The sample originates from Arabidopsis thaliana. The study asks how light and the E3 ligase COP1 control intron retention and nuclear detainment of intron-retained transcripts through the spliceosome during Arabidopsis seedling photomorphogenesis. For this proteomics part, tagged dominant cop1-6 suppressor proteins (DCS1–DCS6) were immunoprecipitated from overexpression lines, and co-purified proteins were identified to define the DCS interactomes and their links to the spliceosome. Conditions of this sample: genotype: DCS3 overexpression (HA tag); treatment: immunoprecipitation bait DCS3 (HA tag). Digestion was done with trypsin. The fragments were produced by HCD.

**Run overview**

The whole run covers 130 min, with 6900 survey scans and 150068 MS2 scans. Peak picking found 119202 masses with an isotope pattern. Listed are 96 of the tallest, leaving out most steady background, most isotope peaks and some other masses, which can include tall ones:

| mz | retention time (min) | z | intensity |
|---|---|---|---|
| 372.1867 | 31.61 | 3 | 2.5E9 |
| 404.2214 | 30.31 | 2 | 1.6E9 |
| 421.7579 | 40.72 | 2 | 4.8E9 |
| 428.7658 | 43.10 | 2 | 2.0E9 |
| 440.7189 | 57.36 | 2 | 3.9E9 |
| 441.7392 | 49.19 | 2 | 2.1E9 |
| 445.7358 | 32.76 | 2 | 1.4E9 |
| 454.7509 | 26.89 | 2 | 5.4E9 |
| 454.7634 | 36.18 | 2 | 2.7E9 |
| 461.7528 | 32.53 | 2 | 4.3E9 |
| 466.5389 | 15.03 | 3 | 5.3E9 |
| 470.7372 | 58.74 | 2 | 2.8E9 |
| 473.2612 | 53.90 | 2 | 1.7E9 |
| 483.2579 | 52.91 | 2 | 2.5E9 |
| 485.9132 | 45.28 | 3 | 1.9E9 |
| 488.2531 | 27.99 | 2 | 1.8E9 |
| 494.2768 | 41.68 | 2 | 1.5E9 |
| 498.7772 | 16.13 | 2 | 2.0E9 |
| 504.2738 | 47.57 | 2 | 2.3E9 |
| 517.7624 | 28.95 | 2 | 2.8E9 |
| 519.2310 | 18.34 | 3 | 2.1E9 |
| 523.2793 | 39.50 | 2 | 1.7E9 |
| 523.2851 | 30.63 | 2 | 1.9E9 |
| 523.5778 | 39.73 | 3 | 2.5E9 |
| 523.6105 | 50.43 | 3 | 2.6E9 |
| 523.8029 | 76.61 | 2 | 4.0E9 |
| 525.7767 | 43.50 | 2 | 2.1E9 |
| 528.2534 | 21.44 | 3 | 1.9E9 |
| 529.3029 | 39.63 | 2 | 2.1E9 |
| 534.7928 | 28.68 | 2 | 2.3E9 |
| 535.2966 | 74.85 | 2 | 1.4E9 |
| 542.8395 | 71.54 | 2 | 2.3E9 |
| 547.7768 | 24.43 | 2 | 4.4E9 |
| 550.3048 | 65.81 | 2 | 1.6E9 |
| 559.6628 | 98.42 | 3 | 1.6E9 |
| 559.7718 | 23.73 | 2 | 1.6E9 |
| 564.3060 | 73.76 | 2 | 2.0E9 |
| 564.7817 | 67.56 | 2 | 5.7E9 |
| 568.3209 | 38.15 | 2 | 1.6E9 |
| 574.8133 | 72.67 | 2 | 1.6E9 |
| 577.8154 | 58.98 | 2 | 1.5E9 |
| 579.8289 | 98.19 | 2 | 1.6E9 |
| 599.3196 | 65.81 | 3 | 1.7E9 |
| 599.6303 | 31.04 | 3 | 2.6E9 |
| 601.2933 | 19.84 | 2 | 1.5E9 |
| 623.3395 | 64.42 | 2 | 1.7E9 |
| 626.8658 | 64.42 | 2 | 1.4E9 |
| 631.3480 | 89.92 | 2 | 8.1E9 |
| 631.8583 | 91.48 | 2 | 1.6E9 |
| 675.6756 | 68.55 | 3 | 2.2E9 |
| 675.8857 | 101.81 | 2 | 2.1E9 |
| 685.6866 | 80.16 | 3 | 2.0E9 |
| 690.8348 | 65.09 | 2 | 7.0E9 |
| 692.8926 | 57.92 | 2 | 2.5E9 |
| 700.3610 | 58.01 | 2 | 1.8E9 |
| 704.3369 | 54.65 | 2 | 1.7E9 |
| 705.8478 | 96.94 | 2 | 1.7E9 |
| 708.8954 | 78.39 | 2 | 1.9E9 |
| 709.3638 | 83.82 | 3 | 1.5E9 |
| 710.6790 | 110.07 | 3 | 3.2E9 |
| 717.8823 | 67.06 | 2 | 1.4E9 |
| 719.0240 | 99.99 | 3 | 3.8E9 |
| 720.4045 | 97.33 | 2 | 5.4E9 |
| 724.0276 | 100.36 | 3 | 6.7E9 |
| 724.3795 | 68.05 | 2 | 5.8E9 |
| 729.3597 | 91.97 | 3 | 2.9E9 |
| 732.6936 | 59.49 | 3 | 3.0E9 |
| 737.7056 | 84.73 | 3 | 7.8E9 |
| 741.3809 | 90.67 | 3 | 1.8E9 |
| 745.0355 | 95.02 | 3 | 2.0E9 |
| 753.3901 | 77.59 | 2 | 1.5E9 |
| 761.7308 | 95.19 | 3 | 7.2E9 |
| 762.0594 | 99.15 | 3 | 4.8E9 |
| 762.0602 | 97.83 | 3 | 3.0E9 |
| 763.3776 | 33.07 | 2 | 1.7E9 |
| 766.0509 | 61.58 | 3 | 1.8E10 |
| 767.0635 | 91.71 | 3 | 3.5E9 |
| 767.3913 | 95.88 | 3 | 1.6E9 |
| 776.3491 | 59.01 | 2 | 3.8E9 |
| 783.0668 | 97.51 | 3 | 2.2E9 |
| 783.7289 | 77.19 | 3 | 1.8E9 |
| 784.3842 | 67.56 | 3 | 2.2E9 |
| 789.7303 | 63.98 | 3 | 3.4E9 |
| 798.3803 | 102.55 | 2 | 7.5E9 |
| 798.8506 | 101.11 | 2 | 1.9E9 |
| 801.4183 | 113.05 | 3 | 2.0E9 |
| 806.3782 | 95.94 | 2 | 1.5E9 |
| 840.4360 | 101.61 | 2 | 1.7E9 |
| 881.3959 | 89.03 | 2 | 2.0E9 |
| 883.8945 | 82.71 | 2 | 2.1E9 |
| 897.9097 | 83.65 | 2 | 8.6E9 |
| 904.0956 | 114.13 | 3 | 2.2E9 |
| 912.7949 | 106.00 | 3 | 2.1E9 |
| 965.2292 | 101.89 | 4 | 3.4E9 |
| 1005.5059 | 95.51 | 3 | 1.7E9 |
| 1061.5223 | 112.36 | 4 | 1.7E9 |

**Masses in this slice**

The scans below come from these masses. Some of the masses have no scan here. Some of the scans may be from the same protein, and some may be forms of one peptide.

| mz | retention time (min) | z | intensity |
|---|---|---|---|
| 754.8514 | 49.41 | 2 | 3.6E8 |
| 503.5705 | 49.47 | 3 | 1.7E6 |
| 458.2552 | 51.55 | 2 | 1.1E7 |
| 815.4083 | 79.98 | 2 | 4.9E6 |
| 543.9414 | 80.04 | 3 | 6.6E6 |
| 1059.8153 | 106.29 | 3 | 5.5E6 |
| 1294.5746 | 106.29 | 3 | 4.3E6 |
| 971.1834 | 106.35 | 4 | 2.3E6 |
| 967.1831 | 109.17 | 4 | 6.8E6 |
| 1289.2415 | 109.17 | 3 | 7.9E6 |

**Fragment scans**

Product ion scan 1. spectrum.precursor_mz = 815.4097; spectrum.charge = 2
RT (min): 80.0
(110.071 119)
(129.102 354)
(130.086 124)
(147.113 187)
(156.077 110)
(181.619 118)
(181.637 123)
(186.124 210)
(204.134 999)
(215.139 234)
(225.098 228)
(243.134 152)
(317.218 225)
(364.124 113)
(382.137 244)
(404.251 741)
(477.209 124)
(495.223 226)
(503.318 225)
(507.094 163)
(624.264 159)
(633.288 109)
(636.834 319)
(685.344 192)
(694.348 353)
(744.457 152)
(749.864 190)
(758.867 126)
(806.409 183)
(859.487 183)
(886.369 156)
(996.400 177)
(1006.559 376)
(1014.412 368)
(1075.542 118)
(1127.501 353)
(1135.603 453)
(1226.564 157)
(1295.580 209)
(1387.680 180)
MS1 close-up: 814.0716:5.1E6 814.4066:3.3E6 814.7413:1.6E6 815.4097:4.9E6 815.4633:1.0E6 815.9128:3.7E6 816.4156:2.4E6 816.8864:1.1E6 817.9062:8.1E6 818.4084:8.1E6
Annotation:
  110.071 Imm-H
  129.102 y1-18
  130.086 y1-17
  147.113 y1
  186.124 y2-18
  204.134 y2
  215.139 a2
  243.134 b2
  317.218 y3
  364.124 EN(deam)H-18 internal
  382.137 EN(deam)H internal
  404.251 y4
  477.209 b4-18
  495.223 b4
  503.318 y5
  624.264 b5
  636.834 y11^2+
  685.344 y12-18^2+
  694.348 y12^2+
  744.457 y7
  749.864 y13-18^2+
  758.867 y13^2+
  806.409 parent-18^2+
  859.487 y8
  886.369 b7
  996.400 b8-18
  1006.559 y9
  1014.412 b8
  1127.501 b9
  1135.603 y10
  1226.564 b10
  1295.580 b11-18
  1387.680 y12
Peptide matches: {"IEN(deam)HEFDQLVSIGK": "confident, 99%"}

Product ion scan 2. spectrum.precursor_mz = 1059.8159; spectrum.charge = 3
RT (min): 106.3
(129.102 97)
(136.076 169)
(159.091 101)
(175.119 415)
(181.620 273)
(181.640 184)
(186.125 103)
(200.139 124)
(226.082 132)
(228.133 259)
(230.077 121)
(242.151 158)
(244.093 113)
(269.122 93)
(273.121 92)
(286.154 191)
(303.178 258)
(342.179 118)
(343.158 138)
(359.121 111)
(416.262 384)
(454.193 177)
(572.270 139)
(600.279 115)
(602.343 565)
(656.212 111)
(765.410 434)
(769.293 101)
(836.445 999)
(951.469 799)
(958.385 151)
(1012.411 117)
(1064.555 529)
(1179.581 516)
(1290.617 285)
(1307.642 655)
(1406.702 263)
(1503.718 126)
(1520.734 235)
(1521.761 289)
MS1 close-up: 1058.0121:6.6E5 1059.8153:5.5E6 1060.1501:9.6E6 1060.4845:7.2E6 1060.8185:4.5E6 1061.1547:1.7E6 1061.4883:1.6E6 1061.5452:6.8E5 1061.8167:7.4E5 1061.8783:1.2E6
Annotation:
  136.076 Imm-Y
  159.091 Imm-W
  175.119 y1
  200.139 IN-28 internal
  226.082 NE-18 internal
  228.133 IN internal
  230.077 ND internal
  242.151 b3
  244.093 NE internal
  273.121 GTN internal
  286.154 y2-17
  303.178 y2
  342.179 NLN internal
  359.121 NDE internal
  416.262 y3
  454.193 b5-17
  602.343 y4
  765.410 y5
  769.293 b8-17
  836.445 y6
  951.469 y7
  958.385 b10
  1064.555 y8
  1179.581 y9
  1290.617 y10-17
  1307.642 y10
  1406.702 y11
  1503.718 y12-17
  1520.734 y12
Peptide matches: {"AGINDEDAGDANEGTNLNVQDIDAYWLQR": "confident, 99%"}

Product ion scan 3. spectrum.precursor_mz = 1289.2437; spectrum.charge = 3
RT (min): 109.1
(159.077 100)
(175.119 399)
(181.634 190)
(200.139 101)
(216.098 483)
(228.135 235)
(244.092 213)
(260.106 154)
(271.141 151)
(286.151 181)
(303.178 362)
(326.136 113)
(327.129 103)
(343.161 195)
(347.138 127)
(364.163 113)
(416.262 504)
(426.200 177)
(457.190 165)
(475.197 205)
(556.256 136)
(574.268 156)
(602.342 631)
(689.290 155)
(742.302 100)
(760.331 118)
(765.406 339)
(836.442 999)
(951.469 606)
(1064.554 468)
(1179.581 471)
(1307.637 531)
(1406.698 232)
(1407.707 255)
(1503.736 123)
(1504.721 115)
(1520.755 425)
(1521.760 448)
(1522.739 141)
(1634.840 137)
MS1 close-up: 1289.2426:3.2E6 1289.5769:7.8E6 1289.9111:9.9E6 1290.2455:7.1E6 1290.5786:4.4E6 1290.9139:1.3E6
Relative to scan 2, this peptide measures about 688.28 Da heavier. Recurring here: that scan's y5, y6, y7, y8, y9, y10, y11 and y12.
Annotation:
  159.077 b2
  175.119 y1
  200.139 QV-28 internal
  216.098 b3
  228.135 QV internal
  244.092 NE internal
  260.106 MQ internal
  286.151 y2-17
  303.178 y2
  343.161 QVD internal
  347.138 b4
  416.262 y3
  457.190 b5-18
  475.197 b5
  556.256 b6-18
  574.268 b6
  602.342 y4
  689.290 b7
  760.331 b8
  765.406 y5
  836.442 y6
  951.469 y7
  1064.554 y8
  1179.581 y9
  1307.637 y10
  1406.698 y11
  1407.707 y11 isotope
  1503.736 y12-17
  1520.755 y12
  1521.760 y12 isotope
Peptide matches: {"TGGMQVDAGINDEDAGDANEGTNLNVQDIDAYWLQR": "confident, 99%"}

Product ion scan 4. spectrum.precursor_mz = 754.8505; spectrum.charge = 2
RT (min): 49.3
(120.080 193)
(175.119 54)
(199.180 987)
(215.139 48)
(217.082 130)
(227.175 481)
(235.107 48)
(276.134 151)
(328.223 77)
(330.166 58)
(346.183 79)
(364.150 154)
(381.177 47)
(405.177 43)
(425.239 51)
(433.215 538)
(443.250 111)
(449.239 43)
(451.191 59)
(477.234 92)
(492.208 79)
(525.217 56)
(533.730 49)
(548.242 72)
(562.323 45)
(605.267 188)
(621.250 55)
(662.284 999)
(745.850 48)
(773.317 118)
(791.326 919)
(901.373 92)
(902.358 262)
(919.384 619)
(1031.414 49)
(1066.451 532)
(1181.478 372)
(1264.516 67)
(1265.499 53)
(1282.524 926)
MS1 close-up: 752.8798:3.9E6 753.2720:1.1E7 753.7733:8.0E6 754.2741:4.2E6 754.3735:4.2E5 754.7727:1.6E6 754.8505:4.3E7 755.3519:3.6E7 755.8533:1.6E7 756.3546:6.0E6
Annotation:
  120.080 Imm-F
  175.119 y1
  199.180 a2
  215.139 IT internal
  217.082 TD internal
  227.175 b2
  276.134 FQ internal
  328.223 b3
  330.166 ITD internal
  346.183 y4
  364.150 TDF internal
  405.177 FQE internal
  425.239 b4-18
  433.215 y5
  443.250 b4
  451.191 y10-18^2+
  477.234 ITDF internal
  492.208 TDFQ internal
  525.217 y11-17^2+
  533.730 y11^2+
  548.242 y6
  605.267 y7
  662.284 y8
  745.850 parent-18^2+
  773.317 y9-18
  791.326 y9
  901.373 y10-18
  902.358 y10-17
  919.384 y10
  1066.451 y11
  1181.478 y12
  1264.516 y13-18
  1265.499 y13-17
  1282.524 y13
Peptide matches: {"LITDFQEGGDSGGGR": "confident, 99%"}

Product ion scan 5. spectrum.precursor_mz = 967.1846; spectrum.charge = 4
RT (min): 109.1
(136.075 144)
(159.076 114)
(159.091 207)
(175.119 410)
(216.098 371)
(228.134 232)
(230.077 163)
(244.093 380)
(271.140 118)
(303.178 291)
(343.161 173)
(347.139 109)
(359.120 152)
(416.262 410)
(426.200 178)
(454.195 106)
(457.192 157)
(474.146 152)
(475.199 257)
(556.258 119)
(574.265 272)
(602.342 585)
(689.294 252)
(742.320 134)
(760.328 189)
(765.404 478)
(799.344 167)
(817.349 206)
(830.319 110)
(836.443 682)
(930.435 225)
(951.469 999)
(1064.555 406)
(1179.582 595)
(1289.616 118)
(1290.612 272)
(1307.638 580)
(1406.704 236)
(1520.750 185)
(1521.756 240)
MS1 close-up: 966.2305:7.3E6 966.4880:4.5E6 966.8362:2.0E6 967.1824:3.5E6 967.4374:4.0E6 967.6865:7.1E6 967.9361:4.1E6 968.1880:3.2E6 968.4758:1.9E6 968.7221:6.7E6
The same neutral mass as scan 3, at another charge and at about the same time. Shared peaks include scan 3's y5, y6, y7, y8, y9, y10, y11 and y12.
Annotation:
  136.075 Imm-Y
  159.076 b2
  159.091 Imm-W
  175.119 y1
  216.098 b3
  228.134 QV internal
  230.077 ND internal
  244.093 NE internal
  303.178 y2
  343.161 QVD internal
  347.139 b4
  359.120 NDE internal
  416.262 y3
  474.146 NDED internal
  475.199 b5
  556.258 b6-18
  574.265 b6
  602.342 y4
  689.294 b7
  742.320 b8-18
  760.328 b8
  765.404 y5
  799.344 b9-18
  817.349 b9
  836.443 y6
  930.435 b10
  951.469 y7
  1064.555 y8
  1179.582 y9
  1290.612 y10-17
  1307.638 y10
  1406.704 y11
  1520.750 y12
  1521.756 y12 isotope
Peptide matches: {"TGGMQVDAGINDEDAGDANEGTNLNVQDIDAYWLQR": "confident, 99%"}

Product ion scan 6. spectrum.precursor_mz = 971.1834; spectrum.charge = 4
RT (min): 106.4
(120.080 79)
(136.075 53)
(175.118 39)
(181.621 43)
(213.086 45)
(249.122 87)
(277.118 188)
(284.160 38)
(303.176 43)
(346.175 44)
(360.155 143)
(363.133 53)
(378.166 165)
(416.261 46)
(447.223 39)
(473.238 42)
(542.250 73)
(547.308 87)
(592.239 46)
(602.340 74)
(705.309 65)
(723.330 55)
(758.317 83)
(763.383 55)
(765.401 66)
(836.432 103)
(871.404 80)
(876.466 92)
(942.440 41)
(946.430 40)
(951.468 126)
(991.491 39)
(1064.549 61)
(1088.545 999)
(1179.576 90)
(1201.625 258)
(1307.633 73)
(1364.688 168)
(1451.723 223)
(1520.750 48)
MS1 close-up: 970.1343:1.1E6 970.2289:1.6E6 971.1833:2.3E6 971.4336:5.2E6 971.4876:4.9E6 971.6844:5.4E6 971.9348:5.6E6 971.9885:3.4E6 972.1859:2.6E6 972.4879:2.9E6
Relative to scan 5, this peptide measures about 16.00 Da heavier. The peaks in common include scan 5's y4, y5, y6, y7, y8, y9, y10 and y12. Shifted by that mass: scan 5's b4 to 363.133, b10 to 946.430.
Annotation:
  136.075 Imm-Y
  175.118 y1
  303.176 y2
  363.133 b4
  416.261 y3
  602.340 y4
  758.317 b8-18
  765.401 y5
  836.432 y6
  946.430 b10
  951.468 y7
  1064.549 y8
  1179.576 y9
  1307.633 y10
  1520.750 y12
Peptide matches: {"TGGM(ox)QVDAGINDEDAGDANEGTNLNVQDIDAYWLQR": "probable, 90%"}
Likely interfering peptide: FETLSYLPDLTDSELAK, 2+, precursor 971.49. Ions: b2 277.118, b3 378.166, y5 547.308, y7 763.383, y8 876.466, y9 991.491, y10 1088.545, y11 1201.625, y12 1364.688, y13 1451.723

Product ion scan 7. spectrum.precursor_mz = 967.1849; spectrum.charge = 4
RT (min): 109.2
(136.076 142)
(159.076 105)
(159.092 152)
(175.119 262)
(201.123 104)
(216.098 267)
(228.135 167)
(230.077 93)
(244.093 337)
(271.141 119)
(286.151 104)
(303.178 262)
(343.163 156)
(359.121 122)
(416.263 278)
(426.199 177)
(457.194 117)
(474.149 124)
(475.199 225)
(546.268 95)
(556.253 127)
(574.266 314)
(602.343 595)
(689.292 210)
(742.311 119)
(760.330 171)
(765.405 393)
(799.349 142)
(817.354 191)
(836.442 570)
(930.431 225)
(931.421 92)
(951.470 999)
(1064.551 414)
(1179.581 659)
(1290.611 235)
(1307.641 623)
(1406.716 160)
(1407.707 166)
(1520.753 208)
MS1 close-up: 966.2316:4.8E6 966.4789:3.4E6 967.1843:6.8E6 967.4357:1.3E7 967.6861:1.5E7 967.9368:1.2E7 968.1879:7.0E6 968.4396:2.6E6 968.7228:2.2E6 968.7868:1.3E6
Same precursor as scan 5 and at about the same time. The peaks in common include that scan's y5, y6, y7, y8, y9, y10, y11 and y12.
Annotation:
  136.076 Imm-Y
  159.076 b2
  159.092 Imm-W
  175.119 y1
  216.098 b3
  228.135 QV internal
  230.077 ND internal
  244.093 NE internal
  286.151 y2-17
  303.178 y2
  343.163 QVD internal
  359.121 NDE internal
  416.263 y3
  474.149 NDED internal
  475.199 b5
  546.268 a6
  556.253 b6-18
  574.266 b6
  602.343 y4
  689.292 b7
  760.330 b8
  765.405 y5
  799.349 b9-18
  817.354 b9
  836.442 y6
  930.431 b10
  951.470 y7
  1064.551 y8
  1179.581 y9
  1290.611 y10-17
  1307.641 y10
  1406.716 y11
  1520.753 y12
Peptide matches: {"TGGMQVDAGINDEDAGDANEGTNLNVQDIDAYWLQR": "confident, 99%"}

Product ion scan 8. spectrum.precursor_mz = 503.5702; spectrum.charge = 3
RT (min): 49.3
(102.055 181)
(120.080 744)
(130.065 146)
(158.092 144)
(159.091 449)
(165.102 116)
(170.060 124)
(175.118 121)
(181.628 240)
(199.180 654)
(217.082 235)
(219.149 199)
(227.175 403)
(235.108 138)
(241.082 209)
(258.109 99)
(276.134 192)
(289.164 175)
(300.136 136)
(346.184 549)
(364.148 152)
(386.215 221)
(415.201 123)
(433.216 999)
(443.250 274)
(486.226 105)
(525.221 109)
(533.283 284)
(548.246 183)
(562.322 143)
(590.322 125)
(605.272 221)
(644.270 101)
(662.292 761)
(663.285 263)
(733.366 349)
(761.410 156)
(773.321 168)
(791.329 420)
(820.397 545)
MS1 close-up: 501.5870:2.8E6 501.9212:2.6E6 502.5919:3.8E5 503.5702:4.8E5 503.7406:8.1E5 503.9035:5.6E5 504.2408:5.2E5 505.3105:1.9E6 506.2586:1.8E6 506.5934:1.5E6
Same neutral mass as scan 4, at another charge and at about the same time. The peaks in common include scan 4's b4, y1, y4, y5, y6, y7, y8 and y9.
Annotation:
  102.055 Imm-E
  120.080 Imm-F
  158.092 y1-17
  175.118 y1
  199.180 a2
  217.082 TD internal
  227.175 b2
  258.109 QE internal
  276.134 FQ internal
  289.164 y3
  346.184 y4
  364.148 TDF internal
  415.201 y5-18
  433.216 y5
  443.250 b4
  525.221 y11-17^2+
  548.246 y6
  562.322 a5
  590.322 b5
  605.272 y7
  644.270 y8-18
  662.292 y8
  773.321 y9-18
  791.329 y9
Peptide matches: {"LITDFQEGGDSGGGR": "confident, 99%"}
Likely interfering peptide: WSAEFGGPR, 2+, precursor 503.74. Ions: y4 386.215, y5 533.283, y7 733.366, y8 820.397

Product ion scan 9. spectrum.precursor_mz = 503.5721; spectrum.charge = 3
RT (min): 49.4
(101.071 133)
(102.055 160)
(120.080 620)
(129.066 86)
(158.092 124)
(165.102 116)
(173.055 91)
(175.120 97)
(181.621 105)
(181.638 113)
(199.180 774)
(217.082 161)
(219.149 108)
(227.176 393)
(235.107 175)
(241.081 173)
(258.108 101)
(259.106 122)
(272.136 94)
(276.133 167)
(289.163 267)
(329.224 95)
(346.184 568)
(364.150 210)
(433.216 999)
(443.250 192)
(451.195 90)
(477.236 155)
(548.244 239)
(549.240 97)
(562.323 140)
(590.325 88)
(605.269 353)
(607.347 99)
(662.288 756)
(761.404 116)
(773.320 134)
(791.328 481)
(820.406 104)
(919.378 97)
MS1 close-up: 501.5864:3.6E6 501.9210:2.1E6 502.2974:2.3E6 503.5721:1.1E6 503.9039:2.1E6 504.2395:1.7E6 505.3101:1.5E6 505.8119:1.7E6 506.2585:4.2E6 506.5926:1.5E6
The same precursor as scan 8 and at about the same time. Shared peaks include scan 8's y1, y3, y4, y5, y6, y7, y8 and y9.
Annotation:
  101.071 Imm-Q
  102.055 Imm-E
  120.080 Imm-F
  158.092 y1-17
  173.055 GD internal
  175.120 y1
  199.180 a2
  217.082 TD internal
  227.176 b2
  258.108 QE internal
  259.106 SGGG internal
  272.136 y3-17
  276.133 FQ internal
  289.163 y3
  346.184 y4
  364.150 TDF internal
  433.216 y5
  443.250 b4
  451.195 y10-18^2+
  477.236 ITDF internal
  548.244 y6
  562.323 a5
  590.325 b5
  605.269 y7
  662.288 y8
  773.320 y9-18
  791.328 y9
Peptide matches: {"LITDFQEGGDSGGGR": "confident, 99%"}

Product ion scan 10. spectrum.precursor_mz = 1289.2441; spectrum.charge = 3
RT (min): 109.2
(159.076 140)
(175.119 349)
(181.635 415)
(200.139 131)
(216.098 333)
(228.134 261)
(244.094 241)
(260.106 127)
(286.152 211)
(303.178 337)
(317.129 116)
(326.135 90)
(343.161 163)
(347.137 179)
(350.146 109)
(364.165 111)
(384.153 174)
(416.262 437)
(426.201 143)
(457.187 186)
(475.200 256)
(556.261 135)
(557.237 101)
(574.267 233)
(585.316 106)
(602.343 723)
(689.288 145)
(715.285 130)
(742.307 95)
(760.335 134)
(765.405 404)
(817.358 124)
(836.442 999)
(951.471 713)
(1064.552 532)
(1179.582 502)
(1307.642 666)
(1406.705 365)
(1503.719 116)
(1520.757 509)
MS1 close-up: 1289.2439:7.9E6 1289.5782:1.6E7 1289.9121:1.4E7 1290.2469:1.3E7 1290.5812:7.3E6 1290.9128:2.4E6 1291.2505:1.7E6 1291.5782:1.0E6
Same neutral mass as scan 7, in a different charge state and at about the same time. The peaks in common include that scan's y5, y6, y7, y8, y9, y10, y11 and y12.
Annotation:
  159.076 b2
  175.119 y1
  200.139 QV-28 internal
  216.098 b3
  228.134 QV internal
  244.094 NE internal
  260.106 MQ internal
  286.152 y2-17
  303.178 y2
  317.129 GMQ internal
  343.161 QVD internal
  347.137 b4
  416.262 y3
  457.187 b5-18
  475.200 b5
  556.261 b6-18
  557.237 b6-17
  574.267 b6
  585.316 y4-17
  602.343 y4
  689.288 b7
  760.335 b8
  765.405 y5
  817.358 b9
  836.442 y6
  951.471 y7
  1064.552 y8
  1179.582 y9
  1307.642 y10
  1406.705 y11
  1503.719 y12-17
  1520.757 y12
Peptide matches: {"TGGMQVDAGINDEDAGDANEGTNLNVQDIDAYWLQR": "confident, 99%"}

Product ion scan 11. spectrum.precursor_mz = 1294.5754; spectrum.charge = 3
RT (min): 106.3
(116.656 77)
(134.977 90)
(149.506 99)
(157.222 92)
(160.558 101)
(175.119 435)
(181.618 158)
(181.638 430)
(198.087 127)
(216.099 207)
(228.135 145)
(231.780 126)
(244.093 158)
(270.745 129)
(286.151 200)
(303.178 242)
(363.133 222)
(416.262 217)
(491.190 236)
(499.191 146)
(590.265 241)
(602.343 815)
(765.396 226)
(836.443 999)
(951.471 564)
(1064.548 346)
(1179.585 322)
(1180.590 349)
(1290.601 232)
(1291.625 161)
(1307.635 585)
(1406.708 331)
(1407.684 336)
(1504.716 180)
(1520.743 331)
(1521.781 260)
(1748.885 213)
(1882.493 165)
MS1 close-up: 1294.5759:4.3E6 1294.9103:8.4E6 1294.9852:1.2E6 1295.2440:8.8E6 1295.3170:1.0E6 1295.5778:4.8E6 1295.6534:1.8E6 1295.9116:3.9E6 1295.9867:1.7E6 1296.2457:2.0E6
The same neutral mass as scan 6, at another charge and at about the same time. Recurring here: that scan's y4, y5, y6, y7, y8, y9, y10 and y12.
Annotation:
  175.119 y1
  198.087 b3-18
  216.099 b3
  228.135 QV internal
  244.093 NE internal
  286.151 y2-17
  303.178 y2
  363.133 b4
  416.262 y3
  491.190 b5
  590.265 b6
  602.343 y4
  765.396 y5
  836.443 y6
  951.471 y7
  1064.548 y8
  1179.585 y9
  1180.590 y9 isotope
  1290.601 y10-17
  1307.635 y10
  1406.708 y11
  1520.743 y12
Peptide matches: {"TGGM(ox)QVDAGINDEDAGDANEGTNLNVQDIDAYWLQR": "probable, 90%"}

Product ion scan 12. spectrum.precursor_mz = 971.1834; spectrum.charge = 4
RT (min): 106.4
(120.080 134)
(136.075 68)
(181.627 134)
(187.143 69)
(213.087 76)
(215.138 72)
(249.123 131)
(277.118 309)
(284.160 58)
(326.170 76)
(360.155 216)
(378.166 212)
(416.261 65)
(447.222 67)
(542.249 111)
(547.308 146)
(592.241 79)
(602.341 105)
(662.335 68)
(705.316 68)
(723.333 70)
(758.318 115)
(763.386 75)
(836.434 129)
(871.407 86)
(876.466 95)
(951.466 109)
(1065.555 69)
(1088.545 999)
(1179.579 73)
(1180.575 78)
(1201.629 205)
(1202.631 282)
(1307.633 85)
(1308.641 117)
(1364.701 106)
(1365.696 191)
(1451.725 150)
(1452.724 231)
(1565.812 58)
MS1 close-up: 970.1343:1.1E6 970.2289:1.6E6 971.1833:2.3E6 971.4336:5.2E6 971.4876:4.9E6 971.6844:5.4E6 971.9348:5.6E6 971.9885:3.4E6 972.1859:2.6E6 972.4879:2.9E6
The same precursor as scan 6 and at about the same time. Shared peaks include that scan's y3, y4, y6, y7, y9 and y10.
Annotation:
  136.075 Imm-Y
  416.261 y3
  602.341 y4
  758.318 b8-18
  836.434 y6
  951.466 y7
  1179.579 y9
  1180.575 y9 isotope
  1307.633 y10
  1308.641 y10 isotope
Peptide matches: {"TGGM(ox)QVDAGINDEDAGDANEGTNLNVQDIDAYWLQR": "possible, 60%"}
Likely interfering peptide: FETLSYLPDLTDSELAK, 2+, precursor 971.49. Ions: b2 277.118, b3 378.166, y5 547.308, y6 662.335, y7 763.386, y8 876.466, y10 1088.545, y11 1201.629, y13 1451.725

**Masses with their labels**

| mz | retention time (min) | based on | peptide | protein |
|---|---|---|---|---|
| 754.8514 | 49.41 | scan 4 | LITDFQEGGDSGGGR | BRR2A |
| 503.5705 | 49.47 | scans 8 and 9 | LITDFQEGGDSGGGR | BRR2A |
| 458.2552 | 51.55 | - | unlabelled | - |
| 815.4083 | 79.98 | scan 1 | IEN(deam)HEFDQLVSIGK | BRR2A |
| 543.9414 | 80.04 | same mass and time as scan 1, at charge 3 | IEN(deam)HEFDQLVSIGK | BRR2A |
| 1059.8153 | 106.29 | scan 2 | AGINDEDAGDANEGTNLNVQDIDAYWLQR | BRR2A |
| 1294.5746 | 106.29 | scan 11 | TGGM(ox)QVDAGINDEDAGDANEGTNLNVQDIDAYWLQR | BRR2A |
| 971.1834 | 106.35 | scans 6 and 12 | TGGM(ox)QVDAGINDEDAGDANEGTNLNVQDIDAYWLQR | BRR2A |
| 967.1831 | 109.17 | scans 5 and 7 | TGGMQVDAGINDEDAGDANEGTNLNVQDIDAYWLQR | BRR2A |
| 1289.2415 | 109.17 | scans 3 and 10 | TGGMQVDAGINDEDAGDANEGTNLNVQDIDAYWLQR | BRR2A |

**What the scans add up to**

- Scans 1, 2, 3, 4, 5, 6, 7, 8, 9, 10 and 11: 4 peptides of DExH-box ATP-dependent RNA helicase DExH12 (BRR2A, Q9SYP1). These scans cover residues 172-200 and 246-281 of its 2171 residues. Scan 12 may belong here too.